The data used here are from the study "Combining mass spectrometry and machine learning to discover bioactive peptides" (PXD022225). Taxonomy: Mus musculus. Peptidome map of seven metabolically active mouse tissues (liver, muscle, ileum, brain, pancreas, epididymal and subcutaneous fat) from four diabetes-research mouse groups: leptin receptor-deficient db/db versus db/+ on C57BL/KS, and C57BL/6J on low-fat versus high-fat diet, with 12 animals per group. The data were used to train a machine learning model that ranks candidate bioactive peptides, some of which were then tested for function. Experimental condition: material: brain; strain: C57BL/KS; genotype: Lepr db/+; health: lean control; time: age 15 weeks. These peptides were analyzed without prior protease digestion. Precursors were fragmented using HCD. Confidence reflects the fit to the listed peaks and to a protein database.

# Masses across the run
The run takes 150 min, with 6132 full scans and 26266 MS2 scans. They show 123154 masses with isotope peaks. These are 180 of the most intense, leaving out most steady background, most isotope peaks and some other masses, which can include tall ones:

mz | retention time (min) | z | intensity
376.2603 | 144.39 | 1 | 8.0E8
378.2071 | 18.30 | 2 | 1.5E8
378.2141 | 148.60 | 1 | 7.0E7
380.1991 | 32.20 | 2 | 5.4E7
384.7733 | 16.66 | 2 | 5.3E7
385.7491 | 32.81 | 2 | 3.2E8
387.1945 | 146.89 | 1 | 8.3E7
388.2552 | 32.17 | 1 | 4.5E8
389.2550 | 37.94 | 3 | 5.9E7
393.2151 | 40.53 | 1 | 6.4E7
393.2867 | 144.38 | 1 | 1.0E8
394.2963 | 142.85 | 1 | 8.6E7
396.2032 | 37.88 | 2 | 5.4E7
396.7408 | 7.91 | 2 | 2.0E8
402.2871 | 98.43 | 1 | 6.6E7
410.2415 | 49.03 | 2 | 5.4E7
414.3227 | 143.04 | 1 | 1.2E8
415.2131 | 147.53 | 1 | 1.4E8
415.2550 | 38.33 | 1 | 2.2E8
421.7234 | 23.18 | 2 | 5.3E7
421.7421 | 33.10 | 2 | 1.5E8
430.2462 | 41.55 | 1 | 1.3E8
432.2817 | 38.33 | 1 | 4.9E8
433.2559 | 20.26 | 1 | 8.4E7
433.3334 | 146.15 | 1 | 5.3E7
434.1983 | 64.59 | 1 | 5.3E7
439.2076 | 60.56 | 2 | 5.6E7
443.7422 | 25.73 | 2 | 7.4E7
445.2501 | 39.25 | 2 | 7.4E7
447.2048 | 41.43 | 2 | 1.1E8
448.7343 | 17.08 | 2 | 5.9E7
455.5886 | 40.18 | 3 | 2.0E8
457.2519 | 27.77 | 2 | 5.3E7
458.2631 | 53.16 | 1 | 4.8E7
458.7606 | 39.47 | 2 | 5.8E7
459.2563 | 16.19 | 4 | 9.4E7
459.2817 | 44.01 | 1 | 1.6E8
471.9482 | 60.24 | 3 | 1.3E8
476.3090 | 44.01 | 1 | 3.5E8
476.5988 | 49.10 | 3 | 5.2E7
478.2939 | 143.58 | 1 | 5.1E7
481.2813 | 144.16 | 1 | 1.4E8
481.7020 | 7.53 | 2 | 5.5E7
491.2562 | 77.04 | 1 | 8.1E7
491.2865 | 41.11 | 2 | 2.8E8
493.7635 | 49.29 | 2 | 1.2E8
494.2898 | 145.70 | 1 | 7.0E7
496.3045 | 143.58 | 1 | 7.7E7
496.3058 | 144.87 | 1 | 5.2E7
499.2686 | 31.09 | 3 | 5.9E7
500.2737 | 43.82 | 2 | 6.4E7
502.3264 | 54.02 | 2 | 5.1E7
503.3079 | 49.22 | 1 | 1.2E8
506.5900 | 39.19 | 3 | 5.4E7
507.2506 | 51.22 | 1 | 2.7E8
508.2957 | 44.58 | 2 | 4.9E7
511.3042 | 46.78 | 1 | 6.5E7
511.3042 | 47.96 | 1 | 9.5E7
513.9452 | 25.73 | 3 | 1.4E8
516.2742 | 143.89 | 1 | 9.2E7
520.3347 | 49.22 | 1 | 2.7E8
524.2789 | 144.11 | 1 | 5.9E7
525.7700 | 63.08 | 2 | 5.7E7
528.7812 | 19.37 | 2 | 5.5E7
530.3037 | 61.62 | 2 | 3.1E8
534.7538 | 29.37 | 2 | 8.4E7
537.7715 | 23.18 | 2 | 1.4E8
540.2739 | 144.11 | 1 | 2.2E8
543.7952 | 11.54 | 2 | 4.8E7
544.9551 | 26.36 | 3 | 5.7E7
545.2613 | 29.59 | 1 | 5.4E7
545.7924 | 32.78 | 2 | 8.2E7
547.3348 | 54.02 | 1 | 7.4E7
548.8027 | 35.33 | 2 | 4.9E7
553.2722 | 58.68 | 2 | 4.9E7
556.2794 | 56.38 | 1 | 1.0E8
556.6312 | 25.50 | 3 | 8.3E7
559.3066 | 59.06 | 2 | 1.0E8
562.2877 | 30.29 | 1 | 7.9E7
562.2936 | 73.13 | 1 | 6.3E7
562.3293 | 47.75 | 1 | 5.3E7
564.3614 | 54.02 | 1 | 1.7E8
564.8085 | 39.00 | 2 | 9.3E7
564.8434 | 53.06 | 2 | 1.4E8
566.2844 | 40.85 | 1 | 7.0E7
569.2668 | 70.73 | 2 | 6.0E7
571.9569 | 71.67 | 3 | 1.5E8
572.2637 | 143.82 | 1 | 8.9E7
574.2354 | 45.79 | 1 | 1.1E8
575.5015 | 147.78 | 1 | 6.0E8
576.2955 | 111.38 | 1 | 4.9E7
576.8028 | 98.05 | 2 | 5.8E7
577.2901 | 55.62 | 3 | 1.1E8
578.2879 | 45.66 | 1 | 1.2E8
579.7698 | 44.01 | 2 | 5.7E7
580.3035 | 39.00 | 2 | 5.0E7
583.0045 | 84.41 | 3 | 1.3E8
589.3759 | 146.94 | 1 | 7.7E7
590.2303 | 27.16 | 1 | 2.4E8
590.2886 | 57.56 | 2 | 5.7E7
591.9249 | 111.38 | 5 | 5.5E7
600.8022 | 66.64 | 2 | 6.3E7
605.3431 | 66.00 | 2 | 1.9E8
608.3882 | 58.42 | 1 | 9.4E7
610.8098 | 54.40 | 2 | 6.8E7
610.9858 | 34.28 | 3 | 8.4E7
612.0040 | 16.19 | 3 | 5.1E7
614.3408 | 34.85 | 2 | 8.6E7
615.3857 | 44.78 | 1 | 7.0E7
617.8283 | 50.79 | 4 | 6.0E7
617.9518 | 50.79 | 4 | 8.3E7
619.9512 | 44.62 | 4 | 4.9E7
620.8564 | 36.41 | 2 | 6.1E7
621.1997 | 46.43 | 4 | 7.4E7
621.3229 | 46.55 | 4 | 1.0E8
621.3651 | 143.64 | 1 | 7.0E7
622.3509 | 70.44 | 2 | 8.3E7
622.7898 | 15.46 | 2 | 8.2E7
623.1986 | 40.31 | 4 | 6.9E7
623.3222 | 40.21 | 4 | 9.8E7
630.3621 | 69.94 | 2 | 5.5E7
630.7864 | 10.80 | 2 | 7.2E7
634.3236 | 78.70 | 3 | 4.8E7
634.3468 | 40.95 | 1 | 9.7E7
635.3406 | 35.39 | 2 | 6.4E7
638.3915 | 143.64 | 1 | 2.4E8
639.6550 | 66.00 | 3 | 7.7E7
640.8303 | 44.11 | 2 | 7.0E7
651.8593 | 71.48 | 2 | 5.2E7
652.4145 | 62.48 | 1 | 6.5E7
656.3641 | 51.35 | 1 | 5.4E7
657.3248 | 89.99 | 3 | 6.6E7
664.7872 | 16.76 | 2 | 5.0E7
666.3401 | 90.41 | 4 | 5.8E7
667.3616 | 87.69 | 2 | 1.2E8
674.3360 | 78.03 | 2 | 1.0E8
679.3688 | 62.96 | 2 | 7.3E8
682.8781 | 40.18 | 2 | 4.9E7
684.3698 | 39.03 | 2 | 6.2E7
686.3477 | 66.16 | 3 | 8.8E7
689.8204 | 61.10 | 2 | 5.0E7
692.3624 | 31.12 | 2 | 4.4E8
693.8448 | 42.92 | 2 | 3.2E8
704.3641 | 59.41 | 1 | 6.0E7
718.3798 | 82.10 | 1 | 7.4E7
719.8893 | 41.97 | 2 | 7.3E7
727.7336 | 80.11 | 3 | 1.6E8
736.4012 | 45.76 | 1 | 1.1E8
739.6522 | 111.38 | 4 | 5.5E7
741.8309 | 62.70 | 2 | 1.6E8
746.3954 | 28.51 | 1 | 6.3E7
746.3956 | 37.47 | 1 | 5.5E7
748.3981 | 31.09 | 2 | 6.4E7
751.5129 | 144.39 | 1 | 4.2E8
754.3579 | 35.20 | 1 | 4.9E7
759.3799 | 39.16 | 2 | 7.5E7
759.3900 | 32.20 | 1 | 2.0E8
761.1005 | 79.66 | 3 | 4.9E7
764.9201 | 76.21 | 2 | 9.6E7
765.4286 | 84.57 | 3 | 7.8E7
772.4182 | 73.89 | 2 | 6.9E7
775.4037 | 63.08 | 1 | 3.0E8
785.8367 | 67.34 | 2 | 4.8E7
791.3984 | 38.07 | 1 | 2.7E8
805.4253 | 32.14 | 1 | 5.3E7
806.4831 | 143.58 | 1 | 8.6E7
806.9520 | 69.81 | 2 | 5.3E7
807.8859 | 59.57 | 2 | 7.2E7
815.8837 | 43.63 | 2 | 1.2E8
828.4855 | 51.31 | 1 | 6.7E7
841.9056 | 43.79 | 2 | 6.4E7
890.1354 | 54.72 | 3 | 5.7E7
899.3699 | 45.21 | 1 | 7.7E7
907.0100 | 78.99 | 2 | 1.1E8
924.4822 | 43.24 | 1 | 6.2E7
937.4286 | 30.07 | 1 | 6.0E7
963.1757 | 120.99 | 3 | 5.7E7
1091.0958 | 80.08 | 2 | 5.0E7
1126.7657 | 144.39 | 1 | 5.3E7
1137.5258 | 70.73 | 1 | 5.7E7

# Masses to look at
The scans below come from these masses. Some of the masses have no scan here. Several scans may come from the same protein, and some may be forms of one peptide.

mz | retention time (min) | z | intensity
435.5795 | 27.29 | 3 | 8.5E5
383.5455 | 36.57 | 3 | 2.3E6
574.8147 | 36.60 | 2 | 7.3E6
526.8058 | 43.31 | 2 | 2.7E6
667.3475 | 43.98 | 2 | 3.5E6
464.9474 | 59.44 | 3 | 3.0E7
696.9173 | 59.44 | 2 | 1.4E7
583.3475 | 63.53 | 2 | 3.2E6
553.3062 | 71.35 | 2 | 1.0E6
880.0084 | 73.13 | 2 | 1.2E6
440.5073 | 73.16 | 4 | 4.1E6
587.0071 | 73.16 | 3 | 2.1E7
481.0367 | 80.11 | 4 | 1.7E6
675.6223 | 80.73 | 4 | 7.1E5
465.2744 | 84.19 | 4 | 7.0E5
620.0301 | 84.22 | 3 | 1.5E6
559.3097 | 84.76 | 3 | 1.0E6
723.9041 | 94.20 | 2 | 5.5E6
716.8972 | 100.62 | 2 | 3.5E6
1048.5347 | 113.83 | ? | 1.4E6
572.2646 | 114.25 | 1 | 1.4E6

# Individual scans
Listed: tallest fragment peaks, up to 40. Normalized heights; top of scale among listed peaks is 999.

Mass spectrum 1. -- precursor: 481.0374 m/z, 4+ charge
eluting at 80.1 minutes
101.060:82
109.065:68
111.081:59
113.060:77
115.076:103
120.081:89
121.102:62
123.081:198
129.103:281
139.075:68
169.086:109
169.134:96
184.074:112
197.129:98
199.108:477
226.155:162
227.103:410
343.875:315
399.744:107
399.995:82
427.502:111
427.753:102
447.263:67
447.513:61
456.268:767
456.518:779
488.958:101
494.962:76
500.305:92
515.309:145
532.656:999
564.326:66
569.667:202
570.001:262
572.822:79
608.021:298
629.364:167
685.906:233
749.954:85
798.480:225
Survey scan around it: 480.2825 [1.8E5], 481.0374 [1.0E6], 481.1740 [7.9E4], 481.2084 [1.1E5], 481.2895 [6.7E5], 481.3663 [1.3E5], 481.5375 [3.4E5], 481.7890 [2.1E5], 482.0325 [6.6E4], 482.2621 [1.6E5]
Matches: {"VPEPKIIDAALRACRRL": 0.99}
Interpreted peaks:
169.13: a2
197.13: b2
343.88: y9^3
399.74: y14^4
400.00: y14^4 isotope
456.27: y16^4
456.52: y16^4 isotope
500.31: y13^3
515.31: y9^2
532.66: y14^3
572.82: y10^2
608.02: y16^3
629.36: y11^2
685.91: y12^2
749.95: y13^2
798.48: y14^2

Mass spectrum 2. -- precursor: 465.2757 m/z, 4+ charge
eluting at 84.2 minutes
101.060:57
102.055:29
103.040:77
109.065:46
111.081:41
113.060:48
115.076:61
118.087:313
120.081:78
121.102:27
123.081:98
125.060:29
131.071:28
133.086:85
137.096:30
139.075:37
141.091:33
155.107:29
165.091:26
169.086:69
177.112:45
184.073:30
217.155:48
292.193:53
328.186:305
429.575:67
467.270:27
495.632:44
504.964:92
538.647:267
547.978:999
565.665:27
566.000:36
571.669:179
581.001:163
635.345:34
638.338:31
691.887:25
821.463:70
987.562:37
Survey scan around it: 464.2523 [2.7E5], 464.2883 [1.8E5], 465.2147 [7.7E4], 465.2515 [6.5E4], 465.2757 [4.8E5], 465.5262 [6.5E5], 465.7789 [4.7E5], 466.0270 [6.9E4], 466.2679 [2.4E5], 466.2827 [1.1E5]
Matches: {"RRLNDFASAVRILEVV": 0.90}
Interpreted peaks:
102.06: immonium E
118.09: y1
120.08: immonium F
217.16: y2
328.19: b5^2
429.58: b11^3
467.27: b12^3
504.96: b13^3
547.98: b14^3
581.00: b15^3
635.35: b11-17^2
638.34: b5-17
691.89: b12-17^2
821.46: b14^2

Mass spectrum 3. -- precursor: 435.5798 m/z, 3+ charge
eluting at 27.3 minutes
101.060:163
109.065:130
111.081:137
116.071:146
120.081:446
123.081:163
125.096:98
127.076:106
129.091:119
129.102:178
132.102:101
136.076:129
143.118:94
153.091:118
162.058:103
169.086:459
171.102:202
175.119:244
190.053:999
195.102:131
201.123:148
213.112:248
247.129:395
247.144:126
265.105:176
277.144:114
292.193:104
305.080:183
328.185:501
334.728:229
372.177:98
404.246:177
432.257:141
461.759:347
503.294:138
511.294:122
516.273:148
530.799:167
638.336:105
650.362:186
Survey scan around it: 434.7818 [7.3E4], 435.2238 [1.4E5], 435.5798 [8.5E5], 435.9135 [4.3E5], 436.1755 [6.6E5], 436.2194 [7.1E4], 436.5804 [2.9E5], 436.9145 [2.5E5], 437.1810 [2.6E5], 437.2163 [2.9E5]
Matches: {"RRLNDFASAVR": 0.99}
Interpreted peaks:
120.08: immonium F
175.12: y1
328.19: b5^2
432.26: y4
503.29: y5
516.27: b9^2
638.34: b5-17
650.36: y6

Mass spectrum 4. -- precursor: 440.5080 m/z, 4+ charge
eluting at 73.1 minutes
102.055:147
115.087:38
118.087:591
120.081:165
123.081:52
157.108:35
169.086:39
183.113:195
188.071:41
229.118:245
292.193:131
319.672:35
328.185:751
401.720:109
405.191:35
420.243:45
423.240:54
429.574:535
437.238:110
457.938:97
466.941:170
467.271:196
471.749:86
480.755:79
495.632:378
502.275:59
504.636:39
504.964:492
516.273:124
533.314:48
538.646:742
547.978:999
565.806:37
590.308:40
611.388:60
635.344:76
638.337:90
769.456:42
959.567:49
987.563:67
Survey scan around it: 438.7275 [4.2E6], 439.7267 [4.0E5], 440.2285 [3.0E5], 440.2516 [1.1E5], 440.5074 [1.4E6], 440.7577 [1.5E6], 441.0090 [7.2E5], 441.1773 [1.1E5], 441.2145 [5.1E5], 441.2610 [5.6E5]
Compared with scan 2, this peptide measures about 99.07 Da lighter. The peaks in common include scan 2's b5^2, b11^3, b12^3, b13^3, b14^3 and y1.
Matches: {"RRLNDFASAVRILEV": 0.99}
Interpreted peaks:
102.06: immonium E
118.09: y1
120.08: immonium F
157.11: b2^2
229.12: y2-18
319.67: b5-17^2
328.19: b5^2
401.72: b6^2
429.57: b11^3
437.24: b7^2
467.27: b12^3
471.75: b8-18^2
480.76: b8^2
504.96: b13^3
516.27: b9^2
547.98: b14^3
565.81: b10^2
611.39: y5-18
635.34: b11-17^2
638.34: b5-17

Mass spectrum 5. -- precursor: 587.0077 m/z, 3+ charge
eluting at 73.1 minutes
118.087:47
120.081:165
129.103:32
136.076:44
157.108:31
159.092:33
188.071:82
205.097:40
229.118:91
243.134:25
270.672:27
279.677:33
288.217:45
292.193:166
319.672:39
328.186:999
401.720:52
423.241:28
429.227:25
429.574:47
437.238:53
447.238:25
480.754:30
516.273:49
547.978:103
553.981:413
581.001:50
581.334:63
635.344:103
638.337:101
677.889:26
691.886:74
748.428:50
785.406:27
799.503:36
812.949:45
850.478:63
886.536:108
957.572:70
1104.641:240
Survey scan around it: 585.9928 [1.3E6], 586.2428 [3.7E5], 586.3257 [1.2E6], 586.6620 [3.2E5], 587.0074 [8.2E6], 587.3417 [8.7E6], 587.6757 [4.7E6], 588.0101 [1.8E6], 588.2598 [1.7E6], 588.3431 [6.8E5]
The same neutral mass as scan 4, in a different charge state and at about the same time. Shared peaks include that scan's b2^2, b5^2, b6^2, b7^2, b8^2, b9^2 and y1.
Matches: {"RRLNDFASAVRILEV": 0.99}
Interpreted peaks:
118.09: y1
120.08: immonium F
157.11: b2^2
229.12: y2-18
243.13: int LE
270.67: b4^2
319.67: b5-17^2
328.19: b5^2
401.72: b6^2
437.24: b7^2
480.75: b8^2
516.27: b9^2
581.00: precursor-18^3
581.33: precursor-17^3
635.34: b11-17^2
638.34: b5-17
691.89: b12-17^2
748.43: b13-17^2
785.41: b6-17
799.50: y7
812.95: b14-17^2
886.54: y8
957.57: y9
1104.64: y10

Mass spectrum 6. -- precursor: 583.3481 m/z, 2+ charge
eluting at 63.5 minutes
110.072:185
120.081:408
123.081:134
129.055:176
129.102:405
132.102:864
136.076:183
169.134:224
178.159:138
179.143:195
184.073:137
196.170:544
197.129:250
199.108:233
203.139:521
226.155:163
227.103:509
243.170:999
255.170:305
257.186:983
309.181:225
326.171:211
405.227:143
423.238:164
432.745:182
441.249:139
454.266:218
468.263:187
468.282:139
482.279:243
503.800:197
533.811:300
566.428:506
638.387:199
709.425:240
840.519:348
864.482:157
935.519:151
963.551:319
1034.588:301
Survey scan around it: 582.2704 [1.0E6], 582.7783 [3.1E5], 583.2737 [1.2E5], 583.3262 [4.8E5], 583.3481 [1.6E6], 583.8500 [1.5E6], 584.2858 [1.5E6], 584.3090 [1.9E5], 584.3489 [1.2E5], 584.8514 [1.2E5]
Matches: {"VPEPKIIDAAL": 0.99}
Interpreted peaks:
132.10: y1
169.13: a2
197.13: b2
203.14: y2
326.17: b3
468.28: int EPKI
482.28: b9^2
533.81: y10^2
638.39: int PKIIDA
840.52: y8
963.55: b9
1034.59: b10

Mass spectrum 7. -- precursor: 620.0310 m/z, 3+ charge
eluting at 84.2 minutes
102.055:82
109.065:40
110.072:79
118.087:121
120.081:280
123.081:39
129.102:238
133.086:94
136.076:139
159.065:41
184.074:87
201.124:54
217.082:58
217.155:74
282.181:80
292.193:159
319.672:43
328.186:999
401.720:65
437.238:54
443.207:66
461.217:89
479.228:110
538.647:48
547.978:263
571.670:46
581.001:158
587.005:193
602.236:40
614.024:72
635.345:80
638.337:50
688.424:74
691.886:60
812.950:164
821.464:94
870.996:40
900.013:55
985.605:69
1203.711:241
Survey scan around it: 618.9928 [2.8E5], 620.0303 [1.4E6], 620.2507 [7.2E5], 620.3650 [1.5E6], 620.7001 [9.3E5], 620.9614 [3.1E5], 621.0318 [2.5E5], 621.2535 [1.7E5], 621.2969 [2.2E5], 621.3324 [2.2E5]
The same neutral mass as scan 2, at another charge and at about the same time. Shared peaks include that scan's b5^2, b14^2, y1 and y2.
Matches: {"RRLNDFASAVRILEVV": 0.90}
Interpreted peaks:
102.06: immonium E
118.09: y1
120.08: immonium F
217.16: y2
319.67: b5-17^2
328.19: b5^2
401.72: b6^2
437.24: b7^2
614.02: precursor-18^3
635.35: b11-17^2
638.34: b5-17
691.89: b12-17^2
812.95: b14-17^2
821.46: b14^2
871.00: b15^2
985.61: y9
1203.71: y11

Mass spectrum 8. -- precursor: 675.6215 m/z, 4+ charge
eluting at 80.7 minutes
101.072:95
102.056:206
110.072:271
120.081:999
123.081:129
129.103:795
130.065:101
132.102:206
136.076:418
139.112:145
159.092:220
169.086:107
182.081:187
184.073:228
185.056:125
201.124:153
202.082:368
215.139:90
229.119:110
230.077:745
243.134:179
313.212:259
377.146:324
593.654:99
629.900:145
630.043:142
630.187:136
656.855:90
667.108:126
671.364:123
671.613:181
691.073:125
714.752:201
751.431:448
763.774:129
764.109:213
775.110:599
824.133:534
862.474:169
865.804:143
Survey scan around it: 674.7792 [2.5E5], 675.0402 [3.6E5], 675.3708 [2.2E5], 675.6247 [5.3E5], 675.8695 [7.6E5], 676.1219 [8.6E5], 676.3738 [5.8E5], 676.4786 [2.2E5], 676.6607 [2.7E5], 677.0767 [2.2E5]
Matches: {"NDFASAVRILEVVKDKAGPHKEIY": 0.60}
Interpreted peaks:
102.06: immonium E
110.07: immonium H
120.08: immonium F
136.08: immonium Y
182.08: y1
201.12: int EV-28
202.08: a2
215.14: int LE-28
229.12: int EV
230.08: b2
243.13: int LE
377.15: b3
671.36: precursor-17^4
671.61: precursor-17^4 isotope
751.43: y20^3
775.11: y21^3
824.13: y22^3
862.47: y23^3

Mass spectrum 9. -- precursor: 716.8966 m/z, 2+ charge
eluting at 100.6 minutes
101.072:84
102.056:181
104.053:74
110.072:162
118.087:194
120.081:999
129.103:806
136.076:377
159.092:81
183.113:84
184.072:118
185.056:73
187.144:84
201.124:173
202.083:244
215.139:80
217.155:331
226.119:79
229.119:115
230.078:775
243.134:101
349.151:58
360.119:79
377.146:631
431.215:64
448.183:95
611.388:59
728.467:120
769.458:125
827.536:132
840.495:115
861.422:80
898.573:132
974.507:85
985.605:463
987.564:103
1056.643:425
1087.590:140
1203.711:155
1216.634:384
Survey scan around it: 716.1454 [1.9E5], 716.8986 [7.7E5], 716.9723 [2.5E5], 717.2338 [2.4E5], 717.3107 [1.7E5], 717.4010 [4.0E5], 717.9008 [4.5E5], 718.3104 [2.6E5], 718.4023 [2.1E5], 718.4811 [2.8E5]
Compared with scan 7, the neutral mass is about 425.29 Da lighter. Shared peaks include scan 7's y1, y2, y9 and y11.
Matches: {"NDFASAVRILEVV": 0.99}
Interpreted peaks:
102.06: immonium E
118.09: y1
120.08: immonium F
201.12: int EV-28
202.08: a2
215.14: int LE-28
217.16: y2
229.12: int EV
230.08: b2
243.13: int LE
349.15: a3
360.12: b3-17
377.15: b3
431.22: b8^2
448.18: b4
728.47: y6
827.54: y7
861.42: b8
898.57: y8
974.51: b9
985.61: y9
1056.64: y10
1087.59: b10
1203.71: y11
1216.63: b11

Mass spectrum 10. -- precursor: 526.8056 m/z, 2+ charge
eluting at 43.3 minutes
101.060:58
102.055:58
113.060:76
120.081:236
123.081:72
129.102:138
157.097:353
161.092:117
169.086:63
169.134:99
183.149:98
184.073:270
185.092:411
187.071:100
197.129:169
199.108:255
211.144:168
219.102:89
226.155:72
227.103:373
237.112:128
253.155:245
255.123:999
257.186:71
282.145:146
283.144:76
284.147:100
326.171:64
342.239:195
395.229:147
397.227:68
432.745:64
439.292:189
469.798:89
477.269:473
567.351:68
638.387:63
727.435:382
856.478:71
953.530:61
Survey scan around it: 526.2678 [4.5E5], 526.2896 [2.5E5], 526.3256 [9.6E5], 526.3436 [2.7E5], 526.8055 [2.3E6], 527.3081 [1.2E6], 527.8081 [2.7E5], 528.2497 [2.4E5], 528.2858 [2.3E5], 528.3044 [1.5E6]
Against scan 6, this peptide measures about 113.09 Da lighter. Shared peaks include that scan's b2 and b3. Moved by the same mass, divided by the ion's charge: that scan's y8 to 727.44 (y7 here), y10^2 to 477.27 (y9^2 here).
Matches: {"VPEPKIIDAA": 0.90}
Interpreted peaks:
102.06: immonium E
161.09: y2
169.13: a2
197.13: b2
326.17: b3
477.27: y9^2
567.35: int PKIID
638.39: int PKIIDA
727.44: y7
856.48: y8
953.53: y9

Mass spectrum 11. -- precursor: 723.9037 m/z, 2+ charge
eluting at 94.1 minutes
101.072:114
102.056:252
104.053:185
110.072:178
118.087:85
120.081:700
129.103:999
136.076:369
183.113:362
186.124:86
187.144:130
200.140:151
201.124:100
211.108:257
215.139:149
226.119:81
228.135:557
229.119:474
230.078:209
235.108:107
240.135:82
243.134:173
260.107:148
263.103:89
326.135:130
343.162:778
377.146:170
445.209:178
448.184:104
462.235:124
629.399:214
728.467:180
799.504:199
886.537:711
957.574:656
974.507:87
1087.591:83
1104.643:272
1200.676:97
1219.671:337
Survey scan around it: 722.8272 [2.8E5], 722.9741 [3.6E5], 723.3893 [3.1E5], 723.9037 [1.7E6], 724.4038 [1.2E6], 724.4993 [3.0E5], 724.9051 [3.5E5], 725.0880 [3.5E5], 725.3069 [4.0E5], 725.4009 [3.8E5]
Compared with scan 5, this peptide measures about 312.21 Da lighter. The peaks in common include that scan's y1, y7, y8, y9 and y10.
Matches: {"LNDFASAVRILEV": 0.99}
Interpreted peaks:
102.06: immonium E
118.09: y1
120.08: immonium F
200.14: a2
211.11: b2-17
215.14: int LE-28
228.14: b2
229.12: y2-18
230.08: int ND
235.11: int DF-28
243.13: int LE
263.10: int DF
326.14: b3-17
343.16: b3
377.15: int NDF
448.18: int NDFA
629.40: y5
728.47: y6
799.50: y7
886.54: y8
957.57: y9
974.51: b9
1087.59: b10
1104.64: y10
1200.68: b11
1219.67: y11

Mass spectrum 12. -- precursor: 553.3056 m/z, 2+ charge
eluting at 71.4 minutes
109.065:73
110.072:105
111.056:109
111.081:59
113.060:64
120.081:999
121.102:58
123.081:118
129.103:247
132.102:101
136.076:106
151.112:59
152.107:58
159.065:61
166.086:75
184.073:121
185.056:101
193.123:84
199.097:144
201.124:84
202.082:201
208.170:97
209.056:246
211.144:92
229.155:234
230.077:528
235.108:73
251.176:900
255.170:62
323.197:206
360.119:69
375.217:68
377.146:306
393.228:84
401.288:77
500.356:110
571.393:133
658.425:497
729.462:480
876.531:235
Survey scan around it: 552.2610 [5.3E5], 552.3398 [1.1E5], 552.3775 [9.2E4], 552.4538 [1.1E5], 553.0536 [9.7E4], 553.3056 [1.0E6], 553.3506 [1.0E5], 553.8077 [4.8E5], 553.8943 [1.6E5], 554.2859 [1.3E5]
Compared with scan 9, the neutral mass is about 327.18 Da lighter. Recurring here: scan 9's b2 and b3. Shifted by that mass: scan 9's y6 to 401.29 (y3 here), y7 to 500.36 (y4 here), y8 to 571.39 (y5 here), y9 to 658.43 (y6 here), y10 to 729.46 (y7 here).
Matches: {"NDFASAVRIL": 0.99}
Interpreted peaks:
120.08: immonium F
132.10: y1
202.08: a2
230.08: b2
360.12: b3-17
377.15: b3
401.29: y3
500.36: y4
571.39: y5
658.43: y6
729.46: y7
876.53: y8

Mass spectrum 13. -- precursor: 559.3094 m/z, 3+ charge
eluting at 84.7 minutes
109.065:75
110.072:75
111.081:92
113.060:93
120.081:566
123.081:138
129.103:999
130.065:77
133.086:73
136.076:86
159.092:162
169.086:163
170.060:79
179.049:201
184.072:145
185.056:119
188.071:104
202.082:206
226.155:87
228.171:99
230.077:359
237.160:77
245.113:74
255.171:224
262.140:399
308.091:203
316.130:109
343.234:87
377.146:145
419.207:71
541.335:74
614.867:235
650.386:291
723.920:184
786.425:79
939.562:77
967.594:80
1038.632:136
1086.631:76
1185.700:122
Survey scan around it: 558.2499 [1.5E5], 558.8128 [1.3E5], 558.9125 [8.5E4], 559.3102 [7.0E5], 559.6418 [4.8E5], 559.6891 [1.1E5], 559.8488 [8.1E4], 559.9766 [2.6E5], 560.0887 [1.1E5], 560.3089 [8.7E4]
Matches: {"NDFASAVRILEVVKD": 0.90}
Interpreted peaks:
120.08: immonium F
202.08: a2
230.08: b2
245.11: y2-17
262.14: y2
377.15: b3
614.87: y11^2
650.39: y12^2
723.92: y13^2

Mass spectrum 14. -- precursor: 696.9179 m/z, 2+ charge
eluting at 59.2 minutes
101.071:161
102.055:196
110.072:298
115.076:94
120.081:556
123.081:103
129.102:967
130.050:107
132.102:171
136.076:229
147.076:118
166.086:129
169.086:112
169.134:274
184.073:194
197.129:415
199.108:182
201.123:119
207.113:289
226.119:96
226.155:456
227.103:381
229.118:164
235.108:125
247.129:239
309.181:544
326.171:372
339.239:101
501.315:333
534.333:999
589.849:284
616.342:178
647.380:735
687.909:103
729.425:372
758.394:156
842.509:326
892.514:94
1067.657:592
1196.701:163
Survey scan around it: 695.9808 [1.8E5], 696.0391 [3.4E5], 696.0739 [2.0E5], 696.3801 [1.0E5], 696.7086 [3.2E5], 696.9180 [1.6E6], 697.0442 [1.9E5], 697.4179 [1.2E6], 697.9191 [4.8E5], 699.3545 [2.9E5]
Relative to scan 6, this peptide measures about 227.14 Da heavier. Shared peaks include scan 6's b2 and b3. Moved by the same mass, divided by the ion's charge: scan 6's y8 to 1067.66 (y10 here), y10^2 to 647.38 (y12^2 here).
Matches: {"VPEPKIIDAALRA": 0.99}
Interpreted peaks:
102.06: immonium E
169.13: a2
197.13: b2
199.11: int PE-28
201.12: int ID-28
226.16: int PK
227.10: int PE
229.12: int ID
326.17: b3
339.24: int PKI
501.32: y5
534.33: y10^2
589.85: y11-18^2
616.34: y6
647.38: y12^2
687.91: precursor-18^2
729.43: y7
842.51: y8
892.51: b8
1067.66: y10
1196.70: y11

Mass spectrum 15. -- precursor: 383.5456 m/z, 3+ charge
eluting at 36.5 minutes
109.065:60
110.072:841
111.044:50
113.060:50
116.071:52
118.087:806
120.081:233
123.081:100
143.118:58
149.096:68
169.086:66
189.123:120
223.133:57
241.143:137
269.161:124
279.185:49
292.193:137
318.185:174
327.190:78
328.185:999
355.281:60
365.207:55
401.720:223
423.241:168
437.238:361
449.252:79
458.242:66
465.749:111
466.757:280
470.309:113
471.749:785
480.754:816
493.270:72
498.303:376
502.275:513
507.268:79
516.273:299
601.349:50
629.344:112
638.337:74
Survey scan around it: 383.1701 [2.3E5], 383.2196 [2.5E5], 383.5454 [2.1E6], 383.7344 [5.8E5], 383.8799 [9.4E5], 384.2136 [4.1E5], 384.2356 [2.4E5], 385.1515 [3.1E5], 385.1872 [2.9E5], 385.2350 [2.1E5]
Against scan 5, the neutral mass is about 610.39 Da lighter. Recurring here: scan 5's b5^2, b6^2, b7^2, b8^2, b9^2 and y1. Moved by the same mass: that scan's y7 to 189.12 (y2 here).
Matches: {"RRLNDFASAV": 0.99}
Interpreted peaks:
118.09: y1
120.08: immonium F
189.12: y2
328.19: b5^2
401.72: b6^2
437.24: b7^2
471.75: b8-18^2
480.75: b8^2
507.27: b9-18^2
516.27: b9^2
638.34: b5-17

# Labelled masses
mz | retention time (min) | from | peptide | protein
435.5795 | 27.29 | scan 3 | RRLNDFASAVR | Cox5a
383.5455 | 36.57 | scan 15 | RRLNDFASAV | Cox5a
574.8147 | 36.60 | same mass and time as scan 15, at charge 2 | RRLNDFASAV | Cox5a
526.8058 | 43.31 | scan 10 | VPEPKIIDAA | Cox5a
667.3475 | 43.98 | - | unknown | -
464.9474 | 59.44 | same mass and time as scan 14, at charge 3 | VPEPKIIDAALRA | Cox5a
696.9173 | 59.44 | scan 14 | VPEPKIIDAALRA | Cox5a
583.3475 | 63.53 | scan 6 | VPEPKIIDAAL | Cox5a
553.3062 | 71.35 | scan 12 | NDFASAVRIL | Cox5a
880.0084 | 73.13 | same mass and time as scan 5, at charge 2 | RRLNDFASAVRILEV | Cox5a
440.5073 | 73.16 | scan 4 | RRLNDFASAVRILEV | Cox5a
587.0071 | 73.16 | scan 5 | RRLNDFASAVRILEV | Cox5a
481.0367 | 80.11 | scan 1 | VPEPKIIDAALRACRRL | Cox5a
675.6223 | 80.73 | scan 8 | NDFASAVRILEVVKDKAGPHKEIY (uncertain) | Cox5a, if the peptide is right
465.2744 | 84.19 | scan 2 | RRLNDFASAVRILEVV | Cox5a
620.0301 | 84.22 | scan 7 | RRLNDFASAVRILEVV | Cox5a
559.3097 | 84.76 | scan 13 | NDFASAVRILEVVKD | Cox5a
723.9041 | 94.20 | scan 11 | LNDFASAVRILEV | Cox5a
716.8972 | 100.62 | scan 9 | NDFASAVRILEVV | Cox5a
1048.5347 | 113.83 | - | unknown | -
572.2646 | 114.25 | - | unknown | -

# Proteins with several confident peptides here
- Scans 1, 2, 3, 4, 5, 6, 7, 9, 10, 11, 12, 13, 14 and 15: 12 peptides of Cytochrome c oxidase subunit 5A, mitochondrial (Cox5a, P12787). These scans cover residues 79-110 of its 146 residues. Scan 8 may belong here too.